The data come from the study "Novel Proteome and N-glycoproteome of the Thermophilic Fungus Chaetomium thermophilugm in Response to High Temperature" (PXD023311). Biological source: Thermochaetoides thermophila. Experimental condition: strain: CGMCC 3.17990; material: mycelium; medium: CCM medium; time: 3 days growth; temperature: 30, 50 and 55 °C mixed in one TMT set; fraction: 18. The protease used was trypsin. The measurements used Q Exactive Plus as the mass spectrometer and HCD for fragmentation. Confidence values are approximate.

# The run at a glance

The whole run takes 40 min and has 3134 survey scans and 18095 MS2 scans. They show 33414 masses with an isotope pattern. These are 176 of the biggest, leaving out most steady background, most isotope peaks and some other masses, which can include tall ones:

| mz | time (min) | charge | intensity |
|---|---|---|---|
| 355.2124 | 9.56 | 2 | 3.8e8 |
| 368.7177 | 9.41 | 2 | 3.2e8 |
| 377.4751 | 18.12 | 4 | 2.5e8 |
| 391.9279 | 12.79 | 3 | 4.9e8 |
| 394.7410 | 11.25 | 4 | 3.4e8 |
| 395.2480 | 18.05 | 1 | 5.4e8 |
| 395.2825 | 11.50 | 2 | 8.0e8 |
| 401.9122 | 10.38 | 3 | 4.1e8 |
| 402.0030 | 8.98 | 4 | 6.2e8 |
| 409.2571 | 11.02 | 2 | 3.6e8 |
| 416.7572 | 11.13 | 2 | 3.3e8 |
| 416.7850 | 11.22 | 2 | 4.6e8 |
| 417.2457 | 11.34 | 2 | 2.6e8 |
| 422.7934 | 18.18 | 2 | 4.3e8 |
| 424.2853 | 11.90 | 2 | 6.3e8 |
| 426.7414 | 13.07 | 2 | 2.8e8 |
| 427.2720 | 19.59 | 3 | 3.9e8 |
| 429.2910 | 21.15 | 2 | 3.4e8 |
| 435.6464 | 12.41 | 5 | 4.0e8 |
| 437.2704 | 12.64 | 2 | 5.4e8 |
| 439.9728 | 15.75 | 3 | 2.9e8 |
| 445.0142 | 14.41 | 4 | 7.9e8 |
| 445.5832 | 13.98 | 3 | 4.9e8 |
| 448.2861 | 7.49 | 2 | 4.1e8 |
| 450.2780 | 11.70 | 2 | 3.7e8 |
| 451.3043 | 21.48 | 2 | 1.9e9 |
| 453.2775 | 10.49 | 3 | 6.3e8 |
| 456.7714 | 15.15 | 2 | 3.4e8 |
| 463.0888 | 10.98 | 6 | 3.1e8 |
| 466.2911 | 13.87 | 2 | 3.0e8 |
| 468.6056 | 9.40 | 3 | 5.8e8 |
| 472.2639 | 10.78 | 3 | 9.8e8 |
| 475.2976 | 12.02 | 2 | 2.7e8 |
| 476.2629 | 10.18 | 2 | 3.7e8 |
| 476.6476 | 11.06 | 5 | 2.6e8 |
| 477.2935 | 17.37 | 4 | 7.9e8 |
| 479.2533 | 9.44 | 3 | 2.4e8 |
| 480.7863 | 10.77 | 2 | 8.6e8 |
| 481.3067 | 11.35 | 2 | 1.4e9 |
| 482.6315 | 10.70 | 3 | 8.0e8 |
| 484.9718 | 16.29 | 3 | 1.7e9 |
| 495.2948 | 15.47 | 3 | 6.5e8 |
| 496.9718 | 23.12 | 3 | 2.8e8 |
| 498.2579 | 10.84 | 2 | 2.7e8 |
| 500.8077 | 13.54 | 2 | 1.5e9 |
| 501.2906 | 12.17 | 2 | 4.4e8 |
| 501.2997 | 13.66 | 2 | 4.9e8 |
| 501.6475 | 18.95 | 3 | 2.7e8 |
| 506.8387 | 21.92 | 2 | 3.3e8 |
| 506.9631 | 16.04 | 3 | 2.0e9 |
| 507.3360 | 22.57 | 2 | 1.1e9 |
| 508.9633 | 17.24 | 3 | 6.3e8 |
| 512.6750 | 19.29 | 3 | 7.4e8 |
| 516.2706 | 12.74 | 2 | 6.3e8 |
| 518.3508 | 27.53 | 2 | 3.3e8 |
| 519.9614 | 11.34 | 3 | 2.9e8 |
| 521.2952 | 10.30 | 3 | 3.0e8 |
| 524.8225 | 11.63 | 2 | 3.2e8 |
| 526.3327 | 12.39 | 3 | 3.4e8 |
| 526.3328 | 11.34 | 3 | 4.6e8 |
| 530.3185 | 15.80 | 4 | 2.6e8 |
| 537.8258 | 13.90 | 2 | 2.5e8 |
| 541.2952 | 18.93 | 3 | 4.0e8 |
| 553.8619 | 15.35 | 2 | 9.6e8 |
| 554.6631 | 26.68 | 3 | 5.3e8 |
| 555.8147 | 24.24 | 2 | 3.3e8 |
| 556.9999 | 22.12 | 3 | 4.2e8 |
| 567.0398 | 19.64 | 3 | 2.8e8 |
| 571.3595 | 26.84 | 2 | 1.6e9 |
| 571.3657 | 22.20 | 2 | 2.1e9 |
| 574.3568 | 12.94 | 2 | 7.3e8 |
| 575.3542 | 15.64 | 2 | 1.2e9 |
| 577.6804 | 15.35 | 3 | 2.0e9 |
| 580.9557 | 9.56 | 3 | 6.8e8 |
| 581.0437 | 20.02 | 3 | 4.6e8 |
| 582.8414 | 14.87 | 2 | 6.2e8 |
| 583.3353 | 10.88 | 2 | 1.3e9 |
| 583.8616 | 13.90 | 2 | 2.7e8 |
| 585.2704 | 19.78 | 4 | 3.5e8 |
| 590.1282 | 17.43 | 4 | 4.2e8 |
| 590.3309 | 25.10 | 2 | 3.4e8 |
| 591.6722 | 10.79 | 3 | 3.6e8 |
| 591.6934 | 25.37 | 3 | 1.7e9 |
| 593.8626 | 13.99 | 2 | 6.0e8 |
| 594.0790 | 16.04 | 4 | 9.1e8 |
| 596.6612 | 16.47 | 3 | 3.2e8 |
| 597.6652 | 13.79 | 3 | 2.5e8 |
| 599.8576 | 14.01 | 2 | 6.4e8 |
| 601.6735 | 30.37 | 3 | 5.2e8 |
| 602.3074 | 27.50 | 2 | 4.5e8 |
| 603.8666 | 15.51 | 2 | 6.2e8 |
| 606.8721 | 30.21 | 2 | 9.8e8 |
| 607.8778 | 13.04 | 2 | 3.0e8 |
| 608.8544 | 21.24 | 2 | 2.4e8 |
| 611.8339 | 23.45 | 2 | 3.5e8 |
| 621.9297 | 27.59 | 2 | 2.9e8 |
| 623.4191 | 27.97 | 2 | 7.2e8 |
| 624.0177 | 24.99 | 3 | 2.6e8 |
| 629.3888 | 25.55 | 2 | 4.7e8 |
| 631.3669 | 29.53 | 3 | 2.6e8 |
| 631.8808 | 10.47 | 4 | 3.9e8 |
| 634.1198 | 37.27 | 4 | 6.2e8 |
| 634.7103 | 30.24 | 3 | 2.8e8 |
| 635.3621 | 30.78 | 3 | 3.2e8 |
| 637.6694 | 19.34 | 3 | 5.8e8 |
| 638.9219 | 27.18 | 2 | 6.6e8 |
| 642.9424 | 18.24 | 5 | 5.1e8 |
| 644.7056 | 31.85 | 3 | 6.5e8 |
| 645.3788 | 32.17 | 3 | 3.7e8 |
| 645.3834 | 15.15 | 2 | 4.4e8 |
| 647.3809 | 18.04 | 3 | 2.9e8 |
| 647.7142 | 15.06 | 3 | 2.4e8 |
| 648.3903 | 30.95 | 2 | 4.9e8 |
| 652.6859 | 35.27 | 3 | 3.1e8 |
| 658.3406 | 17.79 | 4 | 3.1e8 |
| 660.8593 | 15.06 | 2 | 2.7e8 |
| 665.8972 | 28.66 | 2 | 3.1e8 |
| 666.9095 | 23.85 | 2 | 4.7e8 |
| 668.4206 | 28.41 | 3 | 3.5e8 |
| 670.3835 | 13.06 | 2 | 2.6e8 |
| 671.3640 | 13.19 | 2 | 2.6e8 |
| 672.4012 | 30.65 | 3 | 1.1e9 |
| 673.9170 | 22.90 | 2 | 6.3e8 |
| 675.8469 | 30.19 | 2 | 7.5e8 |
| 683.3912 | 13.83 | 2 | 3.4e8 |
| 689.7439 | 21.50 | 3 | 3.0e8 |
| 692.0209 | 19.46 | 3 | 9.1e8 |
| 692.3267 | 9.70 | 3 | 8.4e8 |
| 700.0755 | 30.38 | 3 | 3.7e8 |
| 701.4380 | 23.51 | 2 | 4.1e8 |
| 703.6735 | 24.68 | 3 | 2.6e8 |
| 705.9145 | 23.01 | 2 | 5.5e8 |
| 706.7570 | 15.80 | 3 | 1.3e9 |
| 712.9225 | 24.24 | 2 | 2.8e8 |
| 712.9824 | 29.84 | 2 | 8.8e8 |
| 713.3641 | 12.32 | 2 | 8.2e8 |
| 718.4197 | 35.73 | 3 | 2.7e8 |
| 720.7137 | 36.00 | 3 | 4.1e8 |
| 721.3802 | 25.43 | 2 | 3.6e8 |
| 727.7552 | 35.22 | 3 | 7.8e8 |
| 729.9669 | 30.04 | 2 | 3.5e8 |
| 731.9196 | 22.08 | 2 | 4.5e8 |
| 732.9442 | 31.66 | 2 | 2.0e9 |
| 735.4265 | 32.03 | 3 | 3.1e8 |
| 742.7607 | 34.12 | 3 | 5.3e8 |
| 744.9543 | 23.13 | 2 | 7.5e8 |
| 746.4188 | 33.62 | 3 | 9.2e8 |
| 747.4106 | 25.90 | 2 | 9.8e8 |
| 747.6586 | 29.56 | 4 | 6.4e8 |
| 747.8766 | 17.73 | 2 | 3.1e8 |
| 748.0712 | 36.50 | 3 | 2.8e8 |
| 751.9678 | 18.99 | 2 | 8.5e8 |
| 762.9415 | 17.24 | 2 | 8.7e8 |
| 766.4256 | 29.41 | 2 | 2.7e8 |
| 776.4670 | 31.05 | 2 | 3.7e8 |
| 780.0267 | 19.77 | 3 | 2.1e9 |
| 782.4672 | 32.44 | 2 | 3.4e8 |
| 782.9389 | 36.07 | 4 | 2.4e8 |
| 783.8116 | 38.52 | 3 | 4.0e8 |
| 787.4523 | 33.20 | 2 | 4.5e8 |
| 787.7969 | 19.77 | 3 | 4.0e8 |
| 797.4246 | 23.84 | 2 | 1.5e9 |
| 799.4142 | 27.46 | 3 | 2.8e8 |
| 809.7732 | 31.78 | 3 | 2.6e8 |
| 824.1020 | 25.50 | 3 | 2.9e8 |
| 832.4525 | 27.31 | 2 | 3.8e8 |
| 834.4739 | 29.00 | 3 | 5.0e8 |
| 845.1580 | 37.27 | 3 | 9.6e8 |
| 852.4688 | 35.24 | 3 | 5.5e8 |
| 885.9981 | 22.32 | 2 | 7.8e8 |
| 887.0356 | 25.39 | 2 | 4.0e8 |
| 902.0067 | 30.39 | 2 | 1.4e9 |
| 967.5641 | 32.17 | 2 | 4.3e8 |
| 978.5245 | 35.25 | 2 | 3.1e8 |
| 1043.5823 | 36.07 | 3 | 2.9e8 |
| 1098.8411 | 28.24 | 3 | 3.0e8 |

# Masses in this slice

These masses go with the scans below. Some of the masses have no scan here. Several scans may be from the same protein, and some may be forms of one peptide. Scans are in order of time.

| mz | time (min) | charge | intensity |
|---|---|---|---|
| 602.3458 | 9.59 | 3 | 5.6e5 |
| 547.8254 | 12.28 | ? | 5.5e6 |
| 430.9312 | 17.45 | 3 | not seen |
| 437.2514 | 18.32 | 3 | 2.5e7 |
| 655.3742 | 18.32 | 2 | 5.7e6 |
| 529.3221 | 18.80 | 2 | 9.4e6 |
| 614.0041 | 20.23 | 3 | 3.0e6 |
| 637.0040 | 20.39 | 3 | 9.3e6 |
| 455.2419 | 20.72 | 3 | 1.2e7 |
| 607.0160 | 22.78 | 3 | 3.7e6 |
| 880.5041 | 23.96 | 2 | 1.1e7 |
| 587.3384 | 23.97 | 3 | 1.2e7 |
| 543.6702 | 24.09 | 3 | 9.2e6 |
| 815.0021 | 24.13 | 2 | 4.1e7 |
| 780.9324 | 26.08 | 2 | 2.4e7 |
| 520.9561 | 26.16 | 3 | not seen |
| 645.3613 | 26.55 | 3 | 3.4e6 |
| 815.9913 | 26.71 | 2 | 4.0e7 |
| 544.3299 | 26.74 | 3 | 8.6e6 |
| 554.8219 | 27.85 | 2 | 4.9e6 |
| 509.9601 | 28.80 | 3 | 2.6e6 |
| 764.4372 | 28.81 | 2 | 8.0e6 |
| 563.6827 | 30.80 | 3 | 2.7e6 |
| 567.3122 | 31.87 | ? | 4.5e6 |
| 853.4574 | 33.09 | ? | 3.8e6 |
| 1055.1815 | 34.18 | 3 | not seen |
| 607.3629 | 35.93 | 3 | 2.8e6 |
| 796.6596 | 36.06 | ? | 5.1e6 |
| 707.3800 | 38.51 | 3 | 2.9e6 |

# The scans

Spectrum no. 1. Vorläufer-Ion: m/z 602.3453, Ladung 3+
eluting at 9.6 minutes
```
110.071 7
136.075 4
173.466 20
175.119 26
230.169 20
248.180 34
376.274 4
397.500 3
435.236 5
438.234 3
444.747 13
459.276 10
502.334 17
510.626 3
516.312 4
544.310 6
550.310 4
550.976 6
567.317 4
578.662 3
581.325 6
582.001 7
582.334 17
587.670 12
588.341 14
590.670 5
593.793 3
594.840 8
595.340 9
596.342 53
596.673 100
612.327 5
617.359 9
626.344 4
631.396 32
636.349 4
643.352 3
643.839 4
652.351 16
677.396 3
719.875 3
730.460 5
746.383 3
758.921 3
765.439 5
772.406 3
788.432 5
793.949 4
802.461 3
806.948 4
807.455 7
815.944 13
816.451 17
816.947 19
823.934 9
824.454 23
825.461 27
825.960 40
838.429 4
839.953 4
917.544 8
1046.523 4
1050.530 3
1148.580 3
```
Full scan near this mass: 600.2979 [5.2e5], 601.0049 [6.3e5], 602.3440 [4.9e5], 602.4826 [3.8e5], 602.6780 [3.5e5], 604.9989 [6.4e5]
Labelled peaks: 175.12 -> y1; 230.17 -> cleaved tag; 444.75 -> y7 2+; 459.28 -> b5 2+; 502.33 -> y4; 594.84 -> b7 2+; 595.34 -> b7 2+ isotope; 596.34 -> precursor-H2O 3+; 596.67 -> precursor-NH3 3+; 617.36 -> y5; 643.35 -> b8-H2O 2+; 643.84 -> b8-NH3 2+; 652.35 -> b8 2+; 765.44 -> b10 2+; 806.95 -> b11-H2O 2+; 807.46 -> b11-NH3 2+; 917.54 -> b5
Possible sequences:
#1 (+229.16)-TGK(+229.16)GDRDDIITR (55%)
Protein: non-specific serine/threonine protein kinase (CTHT_0041750, G0SAC2, Chaetomium thermophilum), if the peptide is right

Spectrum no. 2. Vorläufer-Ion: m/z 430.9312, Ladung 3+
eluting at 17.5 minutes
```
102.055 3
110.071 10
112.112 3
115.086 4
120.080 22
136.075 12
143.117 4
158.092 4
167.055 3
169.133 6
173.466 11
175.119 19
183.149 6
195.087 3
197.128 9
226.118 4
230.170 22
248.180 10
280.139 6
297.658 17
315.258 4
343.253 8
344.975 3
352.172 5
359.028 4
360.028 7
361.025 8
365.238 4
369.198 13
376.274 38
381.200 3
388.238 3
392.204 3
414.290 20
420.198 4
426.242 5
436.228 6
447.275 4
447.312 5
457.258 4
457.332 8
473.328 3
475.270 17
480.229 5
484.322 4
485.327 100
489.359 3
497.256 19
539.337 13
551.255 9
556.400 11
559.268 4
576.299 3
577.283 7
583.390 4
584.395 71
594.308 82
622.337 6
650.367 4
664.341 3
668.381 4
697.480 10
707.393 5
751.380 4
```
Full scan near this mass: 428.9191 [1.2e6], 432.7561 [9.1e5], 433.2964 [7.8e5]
Labelled peaks: 110.07 -> imm(H); 158.09 -> y1-NH3; 175.12 -> y1; 195.09 -> internal-GH; 226.12 -> internal-PQ; 230.17 -> cleaved tag; 297.66 -> y5 2+; 315.26 -> a1; 343.25 -> b1; 352.17 -> y3-NH3; 369.20 -> y3; 414.29 -> b2; 420.20 -> internal-PQGH; 457.33 -> a3; 480.23 -> y4-NH3; 485.33 -> b3; 497.26 -> y4; 556.40 -> a4; 577.28 -> y5-NH3; 584.40 -> b4; 594.31 -> y5; 697.48 -> b5; 707.39 -> y6
Possible sequences:
#1 (+229.16)-LAAVLPQGHR (99%)
Protein: histone acetyltransferase (CTHT_0050310, G0SCV1, Chaetomium thermophilum)

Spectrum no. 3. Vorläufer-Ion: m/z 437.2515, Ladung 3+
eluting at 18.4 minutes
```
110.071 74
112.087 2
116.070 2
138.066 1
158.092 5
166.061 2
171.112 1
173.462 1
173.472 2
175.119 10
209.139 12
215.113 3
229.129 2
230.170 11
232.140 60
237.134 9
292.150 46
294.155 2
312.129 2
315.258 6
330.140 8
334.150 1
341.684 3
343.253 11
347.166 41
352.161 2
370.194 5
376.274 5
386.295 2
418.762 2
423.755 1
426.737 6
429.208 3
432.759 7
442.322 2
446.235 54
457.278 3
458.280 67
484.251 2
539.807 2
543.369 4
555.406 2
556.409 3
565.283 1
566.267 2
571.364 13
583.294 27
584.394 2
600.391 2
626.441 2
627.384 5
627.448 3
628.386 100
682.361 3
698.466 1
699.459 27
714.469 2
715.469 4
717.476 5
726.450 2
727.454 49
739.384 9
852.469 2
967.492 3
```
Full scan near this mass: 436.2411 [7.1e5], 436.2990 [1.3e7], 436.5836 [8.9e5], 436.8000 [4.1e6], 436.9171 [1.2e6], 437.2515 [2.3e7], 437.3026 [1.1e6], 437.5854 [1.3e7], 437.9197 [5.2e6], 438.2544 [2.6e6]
Labelled peaks: 110.07 -> imm(H); 112.09 -> imm(R-NH3); 158.09 -> y1-NH3; 171.11 -> internal-IG; 175.12 -> y1; 209.14 -> internal-VH-CO; 215.11 -> y2-NH3; 230.17 -> cleaved tag; 232.14 -> y2; 237.13 -> internal-VH; 292.15 -> y5 2+; 294.16 -> internal-GVH; 315.26 -> a1; 330.14 -> y3-NH3; 341.68 -> y6 2+; 343.25 -> b1; 347.17 -> y3; 352.16 -> internal-HVN(+0.98); 370.19 -> y7 2+; 423.76 -> b6-H2O 2+; 426.74 -> y8 2+; 429.21 -> y4-NH3; 432.76 -> b6 2+; 446.24 -> y4; 458.28 -> b2; 484.25 -> y9 2+; 539.81 -> b8 2+; 543.37 -> a3; 566.27 -> y5-NH3; 571.36 -> b3; 583.29 -> y5; 600.39 -> a4; 628.39 -> b4; 682.36 -> y6; 699.46 -> a5; 727.45 -> b5; 739.38 -> y7; 852.47 -> y8; 967.49 -> y9
Possible sequences:
#1 (+229.16)-IDIGVHVN(+0.98)GR (99%)
Protein: Methionine aminopeptidase 2 (CTHT_0063100, G0SEA9, Chaetomium thermophilum)

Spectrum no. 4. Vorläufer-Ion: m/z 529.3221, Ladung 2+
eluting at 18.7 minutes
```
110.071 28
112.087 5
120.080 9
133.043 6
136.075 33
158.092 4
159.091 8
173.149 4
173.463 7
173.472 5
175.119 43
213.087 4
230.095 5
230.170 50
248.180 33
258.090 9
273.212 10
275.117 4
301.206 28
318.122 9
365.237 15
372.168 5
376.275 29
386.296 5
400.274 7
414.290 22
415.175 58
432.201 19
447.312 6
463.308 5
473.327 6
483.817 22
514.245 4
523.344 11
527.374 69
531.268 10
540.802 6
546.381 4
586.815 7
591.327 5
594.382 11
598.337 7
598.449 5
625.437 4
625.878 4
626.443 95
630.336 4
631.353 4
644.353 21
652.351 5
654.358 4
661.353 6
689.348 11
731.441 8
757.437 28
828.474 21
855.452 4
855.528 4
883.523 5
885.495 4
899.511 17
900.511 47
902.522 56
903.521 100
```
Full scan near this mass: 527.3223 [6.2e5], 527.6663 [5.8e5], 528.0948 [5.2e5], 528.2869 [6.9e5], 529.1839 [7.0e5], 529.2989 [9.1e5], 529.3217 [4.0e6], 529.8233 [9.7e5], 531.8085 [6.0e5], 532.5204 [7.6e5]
Labelled peaks: 112.09 -> imm(R-NH3); 133.04 -> imm(C(cam)); 158.09 -> y1-NH3; 175.12 -> y1; 230.17 -> cleaved tag; 273.21 -> a1; 301.21 -> b1; 318.12 -> y2-NH3; 386.30 -> a2; 414.29 -> b2; 415.18 -> y3-NH3; 432.20 -> y3; 514.25 -> y4-NH3; 527.37 -> b3; 531.27 -> y4; 598.45 -> a4; 626.44 -> b4; 644.35 -> y5; 757.44 -> y6; 855.53 -> a6; 883.52 -> b6
Possible sequences:
#1 (+229.16)-ALLVPC(+57.02)R (98%)
Protein: alpha-1,2-Mannosidase (CTHT_0016550, G0S2A6, Chaetomium thermophilum)

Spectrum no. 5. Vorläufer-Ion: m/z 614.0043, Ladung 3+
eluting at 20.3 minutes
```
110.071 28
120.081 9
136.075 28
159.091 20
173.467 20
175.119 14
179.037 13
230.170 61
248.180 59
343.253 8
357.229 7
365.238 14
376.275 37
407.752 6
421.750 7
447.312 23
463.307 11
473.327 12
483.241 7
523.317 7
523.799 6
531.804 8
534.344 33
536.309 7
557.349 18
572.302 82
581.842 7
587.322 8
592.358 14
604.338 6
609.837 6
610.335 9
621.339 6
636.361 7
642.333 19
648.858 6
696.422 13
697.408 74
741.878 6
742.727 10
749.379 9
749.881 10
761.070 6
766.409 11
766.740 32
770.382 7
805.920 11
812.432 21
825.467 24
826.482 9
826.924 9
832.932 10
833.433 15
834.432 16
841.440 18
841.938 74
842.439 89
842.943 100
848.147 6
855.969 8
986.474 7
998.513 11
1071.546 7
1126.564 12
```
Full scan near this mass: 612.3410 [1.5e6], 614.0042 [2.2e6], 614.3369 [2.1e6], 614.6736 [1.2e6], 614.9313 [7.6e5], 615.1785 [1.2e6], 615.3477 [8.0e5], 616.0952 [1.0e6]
Labelled peaks: 136.08 -> imm(Y); 159.09 -> imm(W); 230.17 -> cleaved tag; 343.25 -> b1; 357.23 -> b4 2+; 376.28 -> y1; 421.75 -> b5 2+; 447.31 -> y2; 534.34 -> y3; 557.35 -> b3; 572.30 -> b7 2+; 642.33 -> y8 2+; 696.42 -> b4-NH3; 697.41 -> y4; 749.38 -> y10 2+; 749.88 -> y10 2+ isotope; 812.43 -> y5; 825.47 -> b5-NH3; 998.51 -> y6; 1126.56 -> b7-NH3
Possible sequences:
#1 (+229.16)-IVDREWDYSAK(+229.16) (99%)
Protein: Splicing factor Cactin (CTHT_0074270, G0SI28, Chaetomium thermophilum)

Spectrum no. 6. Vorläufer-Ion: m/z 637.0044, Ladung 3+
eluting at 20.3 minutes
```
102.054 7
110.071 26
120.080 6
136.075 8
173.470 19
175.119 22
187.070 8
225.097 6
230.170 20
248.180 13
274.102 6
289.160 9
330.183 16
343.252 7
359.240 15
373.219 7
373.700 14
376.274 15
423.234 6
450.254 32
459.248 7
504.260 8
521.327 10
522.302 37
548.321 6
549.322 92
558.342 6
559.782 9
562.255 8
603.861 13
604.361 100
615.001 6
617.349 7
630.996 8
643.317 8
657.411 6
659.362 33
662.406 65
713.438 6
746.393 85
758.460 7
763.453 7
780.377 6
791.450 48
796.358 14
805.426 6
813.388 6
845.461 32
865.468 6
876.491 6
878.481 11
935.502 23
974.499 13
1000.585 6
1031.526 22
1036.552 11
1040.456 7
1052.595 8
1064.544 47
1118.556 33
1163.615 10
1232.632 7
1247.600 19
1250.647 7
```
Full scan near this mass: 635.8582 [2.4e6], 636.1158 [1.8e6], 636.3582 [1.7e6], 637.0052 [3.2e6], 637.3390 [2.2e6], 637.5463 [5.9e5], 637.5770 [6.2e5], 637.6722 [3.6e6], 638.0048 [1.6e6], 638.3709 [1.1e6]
Labelled peaks: 102.05 -> imm(E); 110.07 -> imm(H); 136.08 -> imm(Y); 175.12 -> y1; 187.07 -> internal-GE; 225.10 -> internal-SH; 230.17 -> cleaved tag; 274.10 -> internal-ESG; 330.18 -> y5 2+; 359.24 -> y3; 373.70 -> y6 2+; 423.23 -> y7 2+; 450.25 -> b2; 521.33 -> a3; 522.30 -> y4; 549.32 -> b3; 559.78 -> y10 2+; 631.00 -> precursor-H2O 3+; 659.36 -> y5; 662.41 -> b4; 746.39 -> y6; 763.45 -> a5; 791.45 -> b5; 845.46 -> y7; 878.48 -> b6; 935.50 -> b7; 974.50 -> y8; 1031.53 -> y9; 1036.55 -> a8; 1064.54 -> b8; 1118.56 -> y10; 1163.62 -> b9; 1232.63 -> b10-H2O; 1247.60 -> y11; 1250.65 -> b10
Possible sequences:
#1 (+229.16)-GYVIESGEVSHYALR (99%)
Protein: Methionine aminopeptidase 2 (CTHT_0063100, G0SEA9, Chaetomium thermophilum)
Likely interfering peptide: (+229.16)-AGSIVTIEMHAQPGDR (3+, m/z 637.67): 558.34 -> b4; 643.32 -> y6; 657.41 -> b5; 758.46 -> b6; 780.38 -> y7; 1000.59 -> b8; 1040.46 -> y9

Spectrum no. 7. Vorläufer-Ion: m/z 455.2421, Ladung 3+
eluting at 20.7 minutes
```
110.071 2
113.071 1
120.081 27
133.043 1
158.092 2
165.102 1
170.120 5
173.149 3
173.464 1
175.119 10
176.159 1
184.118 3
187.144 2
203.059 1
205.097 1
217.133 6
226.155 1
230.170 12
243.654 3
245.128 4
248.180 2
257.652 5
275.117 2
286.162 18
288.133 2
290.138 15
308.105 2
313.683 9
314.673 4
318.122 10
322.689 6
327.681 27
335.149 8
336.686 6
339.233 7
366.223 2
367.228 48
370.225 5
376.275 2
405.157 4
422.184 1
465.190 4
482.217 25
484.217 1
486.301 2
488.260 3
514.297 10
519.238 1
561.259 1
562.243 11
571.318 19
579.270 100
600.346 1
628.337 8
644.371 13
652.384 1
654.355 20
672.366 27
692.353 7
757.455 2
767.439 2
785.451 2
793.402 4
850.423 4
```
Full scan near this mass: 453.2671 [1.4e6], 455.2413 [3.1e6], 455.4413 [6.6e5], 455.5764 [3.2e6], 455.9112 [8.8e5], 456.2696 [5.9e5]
Labelled peaks: 110.07 -> imm(H); 120.08 -> imm(F); 133.04 -> imm(C(cam)); 158.09 -> y1-NH3; 175.12 -> y1; 184.12 -> b1 2+; 205.10 -> internal-FG; 217.13 -> internal-PF-CO; 230.17 -> cleaved tag; 245.13 -> internal-PF; 257.65 -> b2 2+; 286.16 -> b3 2+; 290.14 -> y4 2+; 308.11 -> internal-FC(+57.02); 318.12 -> y2-NH3; 327.68 -> b4-H2O 2+; 335.15 -> y2; 336.69 -> b4 2+; 339.23 -> a1; 367.23 -> b1; 405.16 -> internal-PFC(+57.02); 465.19 -> y3-NH3; 482.22 -> y3; 486.30 -> a2; 514.30 -> b2; 561.26 -> y4-H2O; 562.24 -> y4-NH3; 571.32 -> b3; 579.27 -> y4; 644.37 -> a4; 654.36 -> b4-H2O; 672.37 -> b4; 692.35 -> y5; 757.46 -> a5; 767.44 -> b5-H2O; 785.45 -> b5; 793.40 -> y6; 850.42 -> y7
Possible sequences:
#1 (+229.16)-HFGTLPFC(+57.02)R (99%)
Protein: Methionine aminopeptidase 2 (CTHT_0063100, G0SEA9, Chaetomium thermophilum)

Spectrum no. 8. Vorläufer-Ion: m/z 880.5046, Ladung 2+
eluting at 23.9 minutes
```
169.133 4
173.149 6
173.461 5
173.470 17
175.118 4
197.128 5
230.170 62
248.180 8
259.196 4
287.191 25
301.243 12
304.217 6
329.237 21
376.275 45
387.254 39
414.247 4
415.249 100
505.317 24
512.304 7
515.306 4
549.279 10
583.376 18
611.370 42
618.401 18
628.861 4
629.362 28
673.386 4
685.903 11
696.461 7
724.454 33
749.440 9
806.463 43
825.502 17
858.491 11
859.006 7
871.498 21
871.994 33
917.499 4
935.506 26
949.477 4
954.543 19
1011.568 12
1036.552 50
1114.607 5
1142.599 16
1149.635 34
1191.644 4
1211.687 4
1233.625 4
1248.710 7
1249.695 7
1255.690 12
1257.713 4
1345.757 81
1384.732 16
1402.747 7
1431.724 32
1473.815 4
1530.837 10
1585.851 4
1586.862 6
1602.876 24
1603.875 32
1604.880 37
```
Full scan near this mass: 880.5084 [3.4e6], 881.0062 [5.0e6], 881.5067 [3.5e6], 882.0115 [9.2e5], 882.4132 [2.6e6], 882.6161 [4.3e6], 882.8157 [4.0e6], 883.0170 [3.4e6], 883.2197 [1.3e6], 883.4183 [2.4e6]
Labelled peaks: 169.13 -> internal-PV-CO; 197.13 -> internal-PV; 230.17 -> cleaved tag; 259.20 -> a1; 287.19 -> b1; 376.28 -> y1; 387.25 -> a2; 415.25 -> b2; 505.32 -> y2; 512.30 -> b3; 583.38 -> a4; 611.37 -> b4; 618.40 -> y3; 673.39 -> y10 2+; 696.46 -> a5; 724.45 -> b5; 749.44 -> y4; 806.46 -> y5; 825.50 -> b6; 871.50 -> precursor-H2O 2+; 871.99 -> precursor-NH3 2+; 917.50 -> y6-H2O; 935.51 -> y6; 954.54 -> b7; 1011.57 -> b8; 1036.55 -> y7; 1114.61 -> a9; 1142.60 -> b9; 1149.64 -> y8; 1248.71 -> y9; 1255.69 -> b10; 1345.76 -> y10; 1384.73 -> b11; 1473.82 -> y11
Possible sequences:
#1 (+229.16)-GQPVLTEGMLEK(+229.16) (99%)
Protein: KOW domain-containing protein (CTHT_0013660, G0S1H9, Chaetomium thermophilum)

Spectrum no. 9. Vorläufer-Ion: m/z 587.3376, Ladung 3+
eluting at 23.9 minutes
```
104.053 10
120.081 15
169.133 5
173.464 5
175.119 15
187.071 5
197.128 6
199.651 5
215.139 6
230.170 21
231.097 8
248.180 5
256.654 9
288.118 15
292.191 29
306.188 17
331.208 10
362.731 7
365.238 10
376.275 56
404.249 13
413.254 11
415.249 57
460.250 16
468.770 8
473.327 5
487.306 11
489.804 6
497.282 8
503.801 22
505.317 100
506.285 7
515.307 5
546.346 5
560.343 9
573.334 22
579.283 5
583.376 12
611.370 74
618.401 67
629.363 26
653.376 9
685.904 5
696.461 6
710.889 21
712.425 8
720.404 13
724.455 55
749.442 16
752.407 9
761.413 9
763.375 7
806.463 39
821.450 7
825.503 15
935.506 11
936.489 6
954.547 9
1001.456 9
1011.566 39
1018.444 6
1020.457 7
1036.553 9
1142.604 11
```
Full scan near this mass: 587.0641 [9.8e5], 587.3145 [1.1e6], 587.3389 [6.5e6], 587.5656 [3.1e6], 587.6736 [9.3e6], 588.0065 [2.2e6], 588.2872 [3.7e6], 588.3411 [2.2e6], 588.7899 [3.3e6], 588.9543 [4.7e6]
Same neutral mass as scan 8, in a different charge state and at about the same time. Recurring here: that scan's b9, y1, y2, y3, y4, y5, y6 and y7.
Labelled peaks: 104.05 -> imm(M); 169.13 -> internal-PV-CO; 187.07 -> internal-EG; 197.13 -> internal-PV; 215.14 -> internal-LT; 230.17 -> cleaved tag; 231.10 -> internal-TE; 288.12 -> internal-TEG; 376.28 -> y1; 415.25 -> b2; 487.31 -> y2-H2O; 505.32 -> y2; 583.38 -> a4; 611.37 -> b4; 618.40 -> y3; 696.46 -> a5; 724.46 -> b5; 749.44 -> y4; 806.46 -> y5; 825.50 -> b6; 935.51 -> y6; 954.55 -> b7; 1011.57 -> b8; 1036.55 -> y7; 1142.60 -> b9
Possible sequences:
#1 (+229.16)-GQPVLTEGMLEK(+229.16) (99%)
Protein: KOW domain-containing protein (CTHT_0013660, G0S1H9, Chaetomium thermophilum)

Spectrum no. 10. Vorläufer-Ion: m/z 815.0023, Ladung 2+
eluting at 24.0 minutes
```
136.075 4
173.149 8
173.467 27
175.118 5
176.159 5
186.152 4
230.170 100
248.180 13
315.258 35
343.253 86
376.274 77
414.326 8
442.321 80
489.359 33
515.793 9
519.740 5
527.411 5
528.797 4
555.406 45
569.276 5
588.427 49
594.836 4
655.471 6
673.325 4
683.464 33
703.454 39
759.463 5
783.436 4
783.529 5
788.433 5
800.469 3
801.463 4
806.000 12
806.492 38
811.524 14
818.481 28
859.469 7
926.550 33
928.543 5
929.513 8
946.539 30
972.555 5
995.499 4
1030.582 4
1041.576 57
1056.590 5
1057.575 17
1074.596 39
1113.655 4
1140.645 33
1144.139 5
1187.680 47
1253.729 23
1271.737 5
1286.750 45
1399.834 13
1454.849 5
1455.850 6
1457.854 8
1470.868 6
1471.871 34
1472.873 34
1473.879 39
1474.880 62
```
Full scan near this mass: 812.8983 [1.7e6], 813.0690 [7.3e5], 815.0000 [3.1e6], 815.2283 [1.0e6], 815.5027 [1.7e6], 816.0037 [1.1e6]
Labelled peaks: 230.17 -> cleaved tag; 315.26 -> a1; 343.25 -> b1; 376.27 -> y1; 414.33 -> a2; 442.32 -> b2; 489.36 -> y2; 527.41 -> a3; 528.80 -> y7-H2O 2+; 555.41 -> b3; 588.43 -> y3; 655.47 -> a4; 683.46 -> b4; 703.45 -> y4; 783.53 -> a5; 800.47 -> y5-H2O; 806.00 -> precursor-H2O 2+; 806.49 -> precursor-NH3 2+; 811.52 -> b5; 818.48 -> y5; 926.55 -> b6; 929.51 -> y6-NH3; 946.54 -> y6; 1041.58 -> b7; 1056.59 -> y7-H2O; 1057.58 -> y7-NH3; 1074.60 -> y7; 1140.65 -> b8; 1187.68 -> y8; 1253.73 -> b9; 1286.75 -> y9
Possible sequences:
#1 (+229.16)-IVLQQDDVIK(+229.16) (99%)
Protein: Methionine aminopeptidase 2 (CTHT_0063100, G0SEA9, Chaetomium thermophilum)

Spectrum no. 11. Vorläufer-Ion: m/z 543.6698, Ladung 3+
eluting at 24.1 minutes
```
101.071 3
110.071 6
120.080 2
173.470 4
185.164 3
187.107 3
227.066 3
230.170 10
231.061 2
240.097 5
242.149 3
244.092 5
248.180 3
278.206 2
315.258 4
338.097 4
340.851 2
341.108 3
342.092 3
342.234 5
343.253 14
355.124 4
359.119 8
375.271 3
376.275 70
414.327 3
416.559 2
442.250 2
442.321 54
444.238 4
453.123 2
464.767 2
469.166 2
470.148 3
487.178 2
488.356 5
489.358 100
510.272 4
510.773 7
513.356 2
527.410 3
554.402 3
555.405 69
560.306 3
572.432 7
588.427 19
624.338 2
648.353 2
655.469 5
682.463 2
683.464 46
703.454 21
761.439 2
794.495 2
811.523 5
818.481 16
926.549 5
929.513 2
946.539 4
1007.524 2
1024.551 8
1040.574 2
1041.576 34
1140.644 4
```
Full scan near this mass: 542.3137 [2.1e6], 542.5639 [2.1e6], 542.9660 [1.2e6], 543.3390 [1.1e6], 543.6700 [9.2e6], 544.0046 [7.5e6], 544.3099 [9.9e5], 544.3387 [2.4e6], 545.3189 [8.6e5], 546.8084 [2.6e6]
Same neutral mass as scan 10, in a different charge state and at about the same time. Shared peaks include that scan's b7, b8, y1, y2, y3, y4, y5 and y6.
Labelled peaks: 101.07 -> imm(Q); 230.17 -> cleaved tag; 231.06 -> internal-DD; 242.15 -> internal-LQ; 244.09 -> internal-QD; 315.26 -> a1; 343.25 -> b1; 359.12 -> internal-QDD; 376.28 -> y1; 414.33 -> a2; 442.32 -> b2; 464.77 -> y6-H2O 2+; 487.18 -> internal-QQDD; 489.36 -> y2; 527.41 -> a3; 555.41 -> b3; 588.43 -> y3; 655.47 -> a4; 683.46 -> b4; 703.45 -> y4; 794.50 -> b5-NH3; 811.52 -> b5; 818.48 -> y5; 926.55 -> b6; 929.51 -> y6-NH3; 946.54 -> y6; 1024.55 -> b7-NH3; 1041.58 -> b7; 1140.64 -> b8
Possible sequences:
#1 (+229.16)-IVLQQDDVIK(+229.16) (99%)
Protein: Methionine aminopeptidase 2 (CTHT_0063100, G0SEA9, Chaetomium thermophilum)

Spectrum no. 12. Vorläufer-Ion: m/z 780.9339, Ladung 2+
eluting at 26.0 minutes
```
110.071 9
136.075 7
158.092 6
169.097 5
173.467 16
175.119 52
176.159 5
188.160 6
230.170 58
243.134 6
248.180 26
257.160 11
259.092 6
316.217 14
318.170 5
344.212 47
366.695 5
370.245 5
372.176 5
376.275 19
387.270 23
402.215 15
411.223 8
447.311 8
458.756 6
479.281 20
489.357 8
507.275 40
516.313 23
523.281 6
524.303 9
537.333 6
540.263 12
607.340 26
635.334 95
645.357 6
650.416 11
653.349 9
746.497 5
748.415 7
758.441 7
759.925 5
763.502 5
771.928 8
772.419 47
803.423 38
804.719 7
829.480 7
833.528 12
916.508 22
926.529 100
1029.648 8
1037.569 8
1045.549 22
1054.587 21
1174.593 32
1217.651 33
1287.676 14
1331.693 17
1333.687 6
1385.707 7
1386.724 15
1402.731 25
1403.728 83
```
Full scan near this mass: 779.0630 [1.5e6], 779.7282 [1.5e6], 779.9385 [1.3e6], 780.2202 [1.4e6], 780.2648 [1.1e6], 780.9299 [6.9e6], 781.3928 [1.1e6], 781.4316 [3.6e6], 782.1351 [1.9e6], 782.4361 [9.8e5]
Labelled peaks: 136.08 -> imm(Y); 158.09 -> y1-NH3; 169.10 -> internal-PA; 175.12 -> y1; 230.17 -> cleaved tag; 243.13 -> internal-LE; 257.16 -> y2-NH3; 259.09 -> internal-EE; 316.22 -> a1; 344.21 -> b1; 370.25 -> y3-NH3; 372.18 -> internal-LEE; 387.27 -> y3; 411.22 -> internal-PALE; 479.28 -> a2; 507.28 -> b2; 516.31 -> y4; 540.26 -> internal-PALEE; 607.34 -> a3; 635.33 -> b3; 645.36 -> y5; 653.35 -> internal-PALEEL; 758.44 -> y6; 771.93 -> precursor-H2O 2+; 772.42 -> precursor-NH3 2+; 803.42 -> b5; 829.48 -> y7; 916.51 -> b6; 926.53 -> y8; 1037.57 -> y9-NH3; 1045.55 -> b7; 1054.59 -> y9; 1174.59 -> b8; 1217.65 -> y10; 1287.68 -> b9
Possible sequences:
#1 (+229.16)-NYQPALEELVR (99%)
Protein: Putative nucleotide exchange factor (CTHT_0062080, G0SE16, Chaetomium thermophilum)

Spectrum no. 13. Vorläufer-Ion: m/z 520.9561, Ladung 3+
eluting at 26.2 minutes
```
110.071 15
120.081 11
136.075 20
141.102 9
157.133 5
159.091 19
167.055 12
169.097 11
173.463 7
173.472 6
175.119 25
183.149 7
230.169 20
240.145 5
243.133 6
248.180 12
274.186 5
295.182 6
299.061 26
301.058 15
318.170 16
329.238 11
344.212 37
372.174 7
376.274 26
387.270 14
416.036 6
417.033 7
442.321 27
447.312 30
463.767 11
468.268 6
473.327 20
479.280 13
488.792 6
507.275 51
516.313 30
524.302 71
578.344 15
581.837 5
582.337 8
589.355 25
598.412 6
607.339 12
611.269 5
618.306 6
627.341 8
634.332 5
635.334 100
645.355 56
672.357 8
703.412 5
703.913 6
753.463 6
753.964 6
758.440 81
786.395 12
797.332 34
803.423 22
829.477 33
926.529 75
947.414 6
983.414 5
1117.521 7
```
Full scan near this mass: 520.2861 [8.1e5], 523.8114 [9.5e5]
Same neutral mass as scan 12, at another charge and at about the same time. The peaks in common include that scan's b5, y1, y3, y4, y5, y6, y7 and y8.
Labelled peaks: 136.08 -> imm(Y); 141.10 -> internal-PA-CO; 169.10 -> internal-PA; 175.12 -> y1; 230.17 -> cleaved tag; 243.13 -> internal-LE; 274.19 -> y2; 344.21 -> b1; 372.17 -> internal-LEE; 387.27 -> y3; 463.77 -> y8 2+; 479.28 -> a2; 507.28 -> b2; 516.31 -> y4; 607.34 -> a3; 618.31 -> b3-NH3; 627.34 -> y5-H2O; 635.33 -> b3; 645.36 -> y5; 758.44 -> y6; 786.40 -> b5-NH3; 803.42 -> b5; 829.48 -> y7; 926.53 -> y8
Possible sequences:
#1 (+229.16)-NYQPALEELVR (99%)
Protein: Putative nucleotide exchange factor (CTHT_0062080, G0SE16, Chaetomium thermophilum)

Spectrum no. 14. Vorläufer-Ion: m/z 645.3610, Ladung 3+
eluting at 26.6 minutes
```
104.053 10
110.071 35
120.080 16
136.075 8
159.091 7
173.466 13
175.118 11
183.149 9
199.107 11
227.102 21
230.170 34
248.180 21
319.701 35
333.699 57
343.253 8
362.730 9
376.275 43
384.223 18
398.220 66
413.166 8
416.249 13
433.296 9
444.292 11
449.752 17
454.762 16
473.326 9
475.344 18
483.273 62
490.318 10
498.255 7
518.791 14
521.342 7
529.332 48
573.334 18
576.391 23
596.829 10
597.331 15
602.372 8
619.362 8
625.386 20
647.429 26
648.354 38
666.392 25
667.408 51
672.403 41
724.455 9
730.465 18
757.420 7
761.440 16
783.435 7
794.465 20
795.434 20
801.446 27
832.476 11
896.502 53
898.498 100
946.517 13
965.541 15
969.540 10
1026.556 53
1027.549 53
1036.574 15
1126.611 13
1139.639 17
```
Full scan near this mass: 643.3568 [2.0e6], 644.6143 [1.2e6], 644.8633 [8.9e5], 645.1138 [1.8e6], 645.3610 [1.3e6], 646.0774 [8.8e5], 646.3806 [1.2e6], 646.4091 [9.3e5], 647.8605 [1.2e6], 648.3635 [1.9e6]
Labelled peaks: 110.07 -> imm(H); 159.09 -> imm(W); 175.12 -> y1; 199.11 -> internal-PE-CO; 227.10 -> internal-PE; 230.17 -> cleaved tag; 333.70 -> b3 2+; 398.22 -> b4 2+; 416.25 -> b1; 444.29 -> y4; 449.75 -> y8 2+; 454.76 -> b5 2+; 483.27 -> b6 2+; 518.79 -> b7 2+; 529.33 -> b2; 573.33 -> y5; 666.39 -> b3; 672.40 -> y6; 783.44 -> y7-H2O; 795.43 -> b4; 801.45 -> y7; 898.50 -> y8; 965.54 -> b6; 969.54 -> y9; 1026.56 -> y10; 1036.57 -> b7; 1139.64 -> y11
Possible sequences:
#1 (+229.16)-WIHELGAPEVEVIGR (99%)
Protein: histone acetyltransferase (CTHT_0050310, G0SCV1, Chaetomium thermophilum)

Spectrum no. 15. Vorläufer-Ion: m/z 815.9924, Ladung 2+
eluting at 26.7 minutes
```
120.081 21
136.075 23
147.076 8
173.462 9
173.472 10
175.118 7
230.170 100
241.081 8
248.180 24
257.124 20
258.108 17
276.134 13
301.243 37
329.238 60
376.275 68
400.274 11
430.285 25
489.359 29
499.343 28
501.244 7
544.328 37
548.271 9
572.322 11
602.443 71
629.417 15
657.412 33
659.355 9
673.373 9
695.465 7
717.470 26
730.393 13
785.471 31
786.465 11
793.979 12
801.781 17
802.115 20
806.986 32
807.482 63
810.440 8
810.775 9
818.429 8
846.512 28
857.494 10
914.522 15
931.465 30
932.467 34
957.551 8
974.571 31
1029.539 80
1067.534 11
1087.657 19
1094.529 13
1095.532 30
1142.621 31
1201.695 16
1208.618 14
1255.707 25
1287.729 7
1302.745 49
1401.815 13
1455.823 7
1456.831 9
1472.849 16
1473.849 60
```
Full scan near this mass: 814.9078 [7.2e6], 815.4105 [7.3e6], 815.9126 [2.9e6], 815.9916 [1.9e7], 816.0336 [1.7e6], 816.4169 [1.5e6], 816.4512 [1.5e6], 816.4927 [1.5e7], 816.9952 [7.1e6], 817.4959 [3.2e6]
Labelled peaks: 230.17 -> cleaved tag; 258.11 -> internal-QE; 301.24 -> a1; 329.24 -> b1; 376.28 -> y1; 430.29 -> b2; 489.36 -> y2; 544.33 -> b3; 602.44 -> y3; 629.42 -> a4; 657.41 -> b4; 717.47 -> y4; 785.47 -> b5; 806.99 -> precursor-H2O 2+; 807.48 -> precursor-NH3 2+; 846.51 -> y5; 957.55 -> y6-NH3; 974.57 -> y6; 1029.54 -> b7; 1087.66 -> y7; 1142.62 -> b8; 1201.70 -> y8; 1255.71 -> b9; 1302.75 -> y9
Possible sequences:
#1 (+229.16)-VTNLQEDLLK(+229.16) (99%)
Protein: Hsp90 chaperone protein kinase-targeting subunit (CTHT_0026190, G0S6B8, Chaetomium thermophilum)

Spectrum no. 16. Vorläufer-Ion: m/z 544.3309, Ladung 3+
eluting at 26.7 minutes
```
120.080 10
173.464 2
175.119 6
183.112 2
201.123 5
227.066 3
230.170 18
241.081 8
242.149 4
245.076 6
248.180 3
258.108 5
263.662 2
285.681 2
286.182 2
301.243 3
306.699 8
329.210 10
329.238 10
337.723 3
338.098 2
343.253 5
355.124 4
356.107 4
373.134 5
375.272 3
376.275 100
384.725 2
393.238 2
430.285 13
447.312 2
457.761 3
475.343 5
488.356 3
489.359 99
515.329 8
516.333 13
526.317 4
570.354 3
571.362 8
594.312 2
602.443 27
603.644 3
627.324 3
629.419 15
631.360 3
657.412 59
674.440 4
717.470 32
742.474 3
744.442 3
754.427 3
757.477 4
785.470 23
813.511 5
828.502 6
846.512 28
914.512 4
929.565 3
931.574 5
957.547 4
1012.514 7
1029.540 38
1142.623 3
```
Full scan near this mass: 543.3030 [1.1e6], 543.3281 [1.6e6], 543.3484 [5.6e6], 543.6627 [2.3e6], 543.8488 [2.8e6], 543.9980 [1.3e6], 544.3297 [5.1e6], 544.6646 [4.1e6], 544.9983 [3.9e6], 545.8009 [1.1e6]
The same neutral mass as scan 15, at another charge and at about the same time. Recurring here: that scan's b5, b7, b8, y1, y2, y3, y4 and y5.
Labelled peaks: 227.07 -> internal-ED-H2O; 230.17 -> cleaved tag; 242.15 -> internal-LQ; 245.08 -> internal-ED; 258.11 -> internal-QE; 301.24 -> a1; 329.24 -> b1; 355.12 -> internal-QED-H2O; 373.13 -> internal-QED; 376.28 -> y1; 430.29 -> b2; 489.36 -> y2; 516.33 -> a3; 526.32 -> b3-H2O; 602.44 -> y3; 629.42 -> a4; 657.41 -> b4; 717.47 -> y4; 757.48 -> a5; 785.47 -> b5; 828.50 -> y5-H2O; 846.51 -> y5; 914.51 -> b6; 957.55 -> y6-NH3; 1012.51 -> b7-NH3; 1029.54 -> b7; 1142.62 -> b8
Possible sequences:
#1 (+229.16)-VTNLQEDLLK(+229.16) (99%)
Protein: Hsp90 chaperone protein kinase-targeting subunit (CTHT_0026190, G0S6B8, Chaetomium thermophilum)

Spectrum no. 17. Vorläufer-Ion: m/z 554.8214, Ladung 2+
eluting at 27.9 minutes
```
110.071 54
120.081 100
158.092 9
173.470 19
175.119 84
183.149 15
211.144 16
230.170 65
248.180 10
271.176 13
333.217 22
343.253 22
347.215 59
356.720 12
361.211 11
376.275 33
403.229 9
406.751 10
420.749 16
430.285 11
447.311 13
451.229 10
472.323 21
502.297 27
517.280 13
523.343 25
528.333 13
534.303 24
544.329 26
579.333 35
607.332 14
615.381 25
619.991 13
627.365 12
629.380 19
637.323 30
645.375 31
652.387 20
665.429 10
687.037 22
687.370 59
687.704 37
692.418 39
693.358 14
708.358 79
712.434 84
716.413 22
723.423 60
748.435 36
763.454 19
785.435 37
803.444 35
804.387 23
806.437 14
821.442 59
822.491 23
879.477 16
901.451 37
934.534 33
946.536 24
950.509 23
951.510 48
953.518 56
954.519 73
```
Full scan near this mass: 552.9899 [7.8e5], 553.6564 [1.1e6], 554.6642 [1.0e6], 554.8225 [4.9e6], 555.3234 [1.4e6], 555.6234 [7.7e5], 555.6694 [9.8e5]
Labelled peaks: 120.08 -> imm(F); 158.09 -> y1-NH3; 175.12 -> y1; 230.17 -> cleaved tag; 271.18 -> y2-NH3; 333.22 -> a1; 361.21 -> b1; 472.32 -> y4; 637.32 -> b3; 708.36 -> b4; 748.44 -> y6; 821.44 -> b5; 934.53 -> b6
Possible sequences:
#1 (+229.16)-MFEAIIR (95%)
Protein: alpha-1,2-Mannosidase (CTHT_0016550, G0S2A6, Chaetomium thermophilum)
Likely interfering peptide: (+229.16)-TTFLAPGTEWVGR (3+, m/z 555.30): 579.33 -> b3; 692.42 -> b4; 763.45 -> b5; 901.45 -> y8

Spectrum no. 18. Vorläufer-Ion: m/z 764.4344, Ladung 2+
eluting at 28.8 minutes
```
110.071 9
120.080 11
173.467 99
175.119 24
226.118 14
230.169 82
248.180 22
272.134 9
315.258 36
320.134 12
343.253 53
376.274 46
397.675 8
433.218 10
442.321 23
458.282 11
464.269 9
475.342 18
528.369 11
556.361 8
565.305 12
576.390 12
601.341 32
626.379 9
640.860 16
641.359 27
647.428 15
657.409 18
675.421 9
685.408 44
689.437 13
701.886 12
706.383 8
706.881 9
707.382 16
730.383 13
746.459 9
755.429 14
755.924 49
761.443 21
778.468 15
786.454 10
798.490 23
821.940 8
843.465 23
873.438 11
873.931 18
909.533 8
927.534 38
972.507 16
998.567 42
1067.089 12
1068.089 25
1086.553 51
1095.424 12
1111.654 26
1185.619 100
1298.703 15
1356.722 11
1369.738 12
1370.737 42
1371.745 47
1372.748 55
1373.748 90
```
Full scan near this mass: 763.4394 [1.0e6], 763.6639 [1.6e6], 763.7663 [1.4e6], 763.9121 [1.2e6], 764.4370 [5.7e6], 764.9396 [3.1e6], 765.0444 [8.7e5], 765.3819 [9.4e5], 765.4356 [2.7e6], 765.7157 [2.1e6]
Labelled peaks: 175.12 -> y1; 230.17 -> cleaved tag; 272.13 -> y2-NH3; 315.26 -> a1; 343.25 -> b1; 442.32 -> b2; 528.37 -> a3; 556.36 -> b3; 601.34 -> y5; 657.41 -> a4; 685.41 -> b4; 730.38 -> y6; 755.43 -> precursor-H2O 2+; 755.92 -> precursor-NH3 2+; 798.49 -> b5; 843.47 -> y7; 927.53 -> b6; 972.51 -> y8; 998.57 -> b7; 1086.55 -> y9; 1111.65 -> b8; 1185.62 -> y10
Possible sequences:
#1 (+229.16)-IVNELEALQNR (99%)
Protein: alpha-1,2-Mannosidase (CTHT_0016550, G0S2A6, Chaetomium thermophilum)

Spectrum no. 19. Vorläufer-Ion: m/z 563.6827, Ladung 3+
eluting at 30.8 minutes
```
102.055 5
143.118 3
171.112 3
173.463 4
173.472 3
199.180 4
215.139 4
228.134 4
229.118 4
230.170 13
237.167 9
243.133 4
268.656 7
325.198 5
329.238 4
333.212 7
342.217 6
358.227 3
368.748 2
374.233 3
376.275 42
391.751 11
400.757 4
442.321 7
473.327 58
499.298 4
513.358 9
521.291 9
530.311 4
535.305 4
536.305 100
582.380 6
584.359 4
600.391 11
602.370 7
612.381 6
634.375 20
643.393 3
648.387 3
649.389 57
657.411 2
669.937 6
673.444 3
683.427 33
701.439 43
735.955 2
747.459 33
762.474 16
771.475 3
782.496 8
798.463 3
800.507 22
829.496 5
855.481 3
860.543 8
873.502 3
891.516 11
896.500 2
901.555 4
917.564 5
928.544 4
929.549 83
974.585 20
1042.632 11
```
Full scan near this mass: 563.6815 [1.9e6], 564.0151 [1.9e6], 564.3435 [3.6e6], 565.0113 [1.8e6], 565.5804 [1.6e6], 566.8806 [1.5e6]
Labelled peaks: 102.06 -> imm(E); 228.13 -> internal-LGG; 230.17 -> cleaved tag; 237.17 -> y2 2+; 358.23 -> b1; 376.28 -> y1; 473.33 -> y2; 521.29 -> b2; 584.36 -> y3-H2O; 602.37 -> y3; 634.38 -> b3; 747.46 -> b4; 829.50 -> y6; 860.54 -> b5; 917.56 -> b6; 974.59 -> b7
Possible sequences:
#1 (+229.16)-QYLLLGGLEPK(+229.16) (99%)
Protein: alpha-1,2-Mannosidase (CTHT_0016550, G0S2A6, Chaetomium thermophilum)
Likely interfering peptide: (+229.16)-VIASTVEILC(+57.02)K(+229.16) (3+, m/z 564.34): 442.32 -> b2; 513.36 -> b3; 536.31 -> y2; 600.39 -> b4; 649.39 -> y3; 701.44 -> b5; 762.47 -> y4; 800.51 -> b6; 891.52 -> y5; 929.55 -> b7; 1042.63 -> b8

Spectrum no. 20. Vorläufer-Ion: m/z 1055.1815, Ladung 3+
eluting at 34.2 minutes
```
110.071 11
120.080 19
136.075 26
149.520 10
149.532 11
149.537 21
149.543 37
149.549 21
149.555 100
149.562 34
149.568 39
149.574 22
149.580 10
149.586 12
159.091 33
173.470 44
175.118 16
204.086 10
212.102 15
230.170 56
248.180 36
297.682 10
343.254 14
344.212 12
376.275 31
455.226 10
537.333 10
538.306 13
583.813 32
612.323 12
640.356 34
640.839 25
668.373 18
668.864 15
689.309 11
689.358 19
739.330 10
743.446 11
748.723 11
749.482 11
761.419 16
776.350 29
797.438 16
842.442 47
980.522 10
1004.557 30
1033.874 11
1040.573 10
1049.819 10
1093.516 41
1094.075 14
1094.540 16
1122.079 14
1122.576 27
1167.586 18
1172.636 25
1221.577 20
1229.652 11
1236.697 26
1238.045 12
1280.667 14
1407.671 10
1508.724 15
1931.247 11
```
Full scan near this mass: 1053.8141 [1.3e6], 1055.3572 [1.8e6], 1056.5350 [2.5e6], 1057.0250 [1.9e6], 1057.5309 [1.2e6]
Labelled peaks: 120.08 -> imm(F); 159.09 -> imm(W); 175.12 -> y1; 230.17 -> cleaved tag; 343.25 -> b1; 689.31 -> y5; 776.35 -> y6; 842.44 -> b6; 1093.52 -> y9; 1167.59 -> b9; 1221.58 -> y10; 1280.67 -> b10; 1407.67 -> y11; 1508.72 -> y12
Possible sequences:
#1 (+229.16)-LPEGSEPNNLC(+57.02)TITWQGFISPAWC(+57.02)R as its M+1 isotope (90%)
Protein: Uncharacterized protein (CTHT_0034830, G0S6G4, Chaetomium thermophilum)

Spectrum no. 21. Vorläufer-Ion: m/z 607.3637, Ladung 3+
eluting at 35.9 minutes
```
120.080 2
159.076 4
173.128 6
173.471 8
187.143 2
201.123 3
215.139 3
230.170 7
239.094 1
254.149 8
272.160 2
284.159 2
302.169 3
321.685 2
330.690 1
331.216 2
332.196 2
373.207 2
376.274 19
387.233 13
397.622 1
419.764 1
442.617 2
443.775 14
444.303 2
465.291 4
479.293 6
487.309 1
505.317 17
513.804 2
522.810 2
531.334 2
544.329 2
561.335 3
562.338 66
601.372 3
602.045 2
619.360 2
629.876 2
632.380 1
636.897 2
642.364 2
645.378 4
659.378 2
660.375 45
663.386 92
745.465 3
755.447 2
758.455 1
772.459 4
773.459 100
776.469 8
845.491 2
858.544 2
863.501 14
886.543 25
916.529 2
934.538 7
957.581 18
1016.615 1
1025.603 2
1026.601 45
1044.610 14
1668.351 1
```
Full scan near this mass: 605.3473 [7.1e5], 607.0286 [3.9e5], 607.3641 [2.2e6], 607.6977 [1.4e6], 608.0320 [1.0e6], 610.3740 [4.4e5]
Labelled peaks: 159.08 -> internal-AS; 173.13 -> internal-IS-CO; 187.14 -> internal-IT-CO; 201.12 -> internal-IS; 215.14 -> internal-IT; 230.17 -> cleaved tag; 254.15 -> internal-LAS-H2O; 272.16 -> internal-LAS; 284.16 -> internal-SIT-H2O; 302.17 -> internal-SIT; 331.22 -> b1; 332.20 -> y4 2+; 373.21 -> internal-ASIT; 376.27 -> y1; 444.30 -> b2; 487.31 -> y2-H2O; 505.32 -> y2; 531.33 -> b3; 544.33 -> y3-H2O; 562.34 -> y3; 632.38 -> a4; 642.36 -> b4-H2O; 645.38 -> y10 2+; 660.38 -> b4; 663.39 -> y4; 745.47 -> a5; 755.45 -> b5-H2O; 758.46 -> y5-H2O; 773.46 -> b5; 776.47 -> y5; 845.49 -> y6-H2O; 858.54 -> a6; 863.50 -> y6; 886.54 -> b6; 916.53 -> y7-H2O; 934.54 -> y7; 957.58 -> b7; 1016.62 -> a8; 1026.60 -> b8-H2O; 1044.61 -> b8
Possible sequences:
#1 (+229.16)-TISELLASITGEK(+229.16) (99%)
Protein: Putative SPT2 chromatin protein (CTHT_0009070, G0S080, Chaetomium thermophilum)

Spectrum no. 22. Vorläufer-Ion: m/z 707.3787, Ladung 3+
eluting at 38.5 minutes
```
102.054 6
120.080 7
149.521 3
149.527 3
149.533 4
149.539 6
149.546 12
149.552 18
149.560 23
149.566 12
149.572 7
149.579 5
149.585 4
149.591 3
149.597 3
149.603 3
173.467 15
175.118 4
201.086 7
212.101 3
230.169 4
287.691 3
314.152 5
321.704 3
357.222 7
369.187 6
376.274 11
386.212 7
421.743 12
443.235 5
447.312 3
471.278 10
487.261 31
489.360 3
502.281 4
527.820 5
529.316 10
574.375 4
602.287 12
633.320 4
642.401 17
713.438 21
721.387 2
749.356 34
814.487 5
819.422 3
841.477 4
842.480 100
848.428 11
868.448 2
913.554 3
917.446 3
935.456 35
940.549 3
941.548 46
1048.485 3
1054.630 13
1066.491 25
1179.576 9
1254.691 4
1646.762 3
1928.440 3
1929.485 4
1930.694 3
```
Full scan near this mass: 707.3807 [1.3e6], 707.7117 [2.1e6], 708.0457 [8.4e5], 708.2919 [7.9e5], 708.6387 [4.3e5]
Labelled peaks: 102.05 -> imm(E); 120.08 -> imm(F); 175.12 -> y1; 201.09 -> internal-AE; 212.10 -> internal-PN; 230.17 -> cleaved tag; 369.19 -> y3-NH3; 386.21 -> y3; 487.26 -> y4; 529.32 -> b3; 602.29 -> y5; 642.40 -> b4; 713.44 -> b5; 749.36 -> y6; 814.49 -> a6; 842.48 -> b6; 848.43 -> y7; 913.55 -> a7; 917.45 -> y8-H2O; 935.46 -> y8; 941.55 -> b7; 1048.49 -> y9-H2O; 1054.63 -> b8; 1066.49 -> y9; 1179.58 -> y10; 1254.69 -> b10-H2O
Possible sequences:
#1 (+229.16)-AVELAEVLMSVFDTPNR (99%)
Protein: alpha-1,2-Mannosidase (CTHT_0016550, G0S2A6, Chaetomium thermophilum)

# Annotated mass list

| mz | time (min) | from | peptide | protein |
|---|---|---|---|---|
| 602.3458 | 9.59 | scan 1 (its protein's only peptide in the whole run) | (+229.16)-TGK(+229.16)GDRDDIITR (uncertain) | non-specific serine/threonine protein kinase (G0SAC2), if the peptide is right (rests on one peptide) |
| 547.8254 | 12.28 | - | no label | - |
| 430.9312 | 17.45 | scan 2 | (+229.16)-LAAVLPQGHR | histone acetyltransferase (G0SCV1) |
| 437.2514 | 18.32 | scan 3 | (+229.16)-IDIGVHVN(+0.98)GR | Methionine aminopeptidase 2 (G0SEA9) |
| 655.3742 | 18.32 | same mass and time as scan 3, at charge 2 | (+229.16)-IDIGVHVN(+0.98)GR | Methionine aminopeptidase 2 (G0SEA9) |
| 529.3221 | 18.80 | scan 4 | (+229.16)-ALLVPC(+57.02)R | alpha-1,2-Mannosidase (G0S2A6) |
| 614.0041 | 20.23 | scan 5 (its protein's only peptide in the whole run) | (+229.16)-IVDREWDYSAK(+229.16) | Splicing factor Cactin (G0SI28) (rests on one peptide) |
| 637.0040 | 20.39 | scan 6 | (+229.16)-GYVIESGEVSHYALR | Methionine aminopeptidase 2 (G0SEA9) |
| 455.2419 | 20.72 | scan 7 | (+229.16)-HFGTLPFC(+57.02)R | Methionine aminopeptidase 2 (G0SEA9) |
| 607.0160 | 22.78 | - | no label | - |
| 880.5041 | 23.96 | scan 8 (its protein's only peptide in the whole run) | (+229.16)-GQPVLTEGMLEK(+229.16) | KOW domain-containing protein (G0S1H9) (rests on one peptide) |
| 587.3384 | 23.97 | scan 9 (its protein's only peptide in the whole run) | (+229.16)-GQPVLTEGMLEK(+229.16) | KOW domain-containing protein (G0S1H9) (rests on one peptide) |
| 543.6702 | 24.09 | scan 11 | (+229.16)-IVLQQDDVIK(+229.16) | Methionine aminopeptidase 2 (G0SEA9) |
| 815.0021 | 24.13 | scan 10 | (+229.16)-IVLQQDDVIK(+229.16) | Methionine aminopeptidase 2 (G0SEA9) |
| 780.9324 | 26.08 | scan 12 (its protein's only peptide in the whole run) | (+229.16)-NYQPALEELVR | Putative nucleotide exchange factor (G0SE16) (rests on one peptide) |
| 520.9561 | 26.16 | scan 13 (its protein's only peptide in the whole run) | (+229.16)-NYQPALEELVR | Putative nucleotide exchange factor (G0SE16) (rests on one peptide) |
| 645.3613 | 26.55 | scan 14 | (+229.16)-WIHELGAPEVEVIGR | histone acetyltransferase (G0SCV1) |
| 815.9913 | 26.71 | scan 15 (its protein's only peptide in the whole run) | (+229.16)-VTNLQEDLLK(+229.16) | Hsp90 chaperone protein kinase-targeting subunit (G0S6B8) (rests on one peptide) |
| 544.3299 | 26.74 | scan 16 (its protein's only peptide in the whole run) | (+229.16)-VTNLQEDLLK(+229.16) | Hsp90 chaperone protein kinase-targeting subunit (G0S6B8) (rests on one peptide) |
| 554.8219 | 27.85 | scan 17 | (+229.16)-MFEAIIR | alpha-1,2-Mannosidase (G0S2A6) |
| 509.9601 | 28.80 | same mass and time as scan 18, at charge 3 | (+229.16)-IVNELEALQNR | alpha-1,2-Mannosidase (G0S2A6) |
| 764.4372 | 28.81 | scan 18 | (+229.16)-IVNELEALQNR | alpha-1,2-Mannosidase (G0S2A6) |
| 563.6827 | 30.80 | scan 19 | (+229.16)-QYLLLGGLEPK(+229.16) | alpha-1,2-Mannosidase (G0S2A6) |
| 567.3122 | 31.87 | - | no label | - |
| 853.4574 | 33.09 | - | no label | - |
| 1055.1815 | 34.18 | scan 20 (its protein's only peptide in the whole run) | (+229.16)-LPEGSEPNNLC(+57.02)TITWQGFISPAWC(+57.02)R as its M+1 isotope | Uncharacterized protein (G0S6G4) (rests on one peptide) |
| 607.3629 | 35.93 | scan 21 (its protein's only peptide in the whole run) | (+229.16)-TISELLASITGEK(+229.16) | Putative SPT2 chromatin protein (G0S080) (rests on one peptide) |
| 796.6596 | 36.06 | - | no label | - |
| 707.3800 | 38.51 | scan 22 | (+229.16)-AVELAEVLMSVFDTPNR | alpha-1,2-Mannosidase (G0S2A6) |

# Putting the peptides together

- Scans 2 and 14: 2 peptides of histone acetyltransferase (CTHT_0050310, G0SCV1, Chaetomium thermophilum). These scans cover residues 27-36 and 440-454 of its 511 residues.
- Scans 3, 6, 7, 10 and 11: 4 peptides of Methionine aminopeptidase 2 (CTHT_0063100, G0SEA9, Chaetomium thermophilum). These scans cover residues 206-225, 338-352 and 375-383 of its 444 residues.
- Scans 4, 17, 18, 19 and 22: 5 peptides of alpha-1,2-Mannosidase (CTHT_0016550, G0S2A6, Chaetomium thermophilum). These scans cover residues 370-386, 439-449, 649-659, 759-765 and 962-968 of its 1039 residues.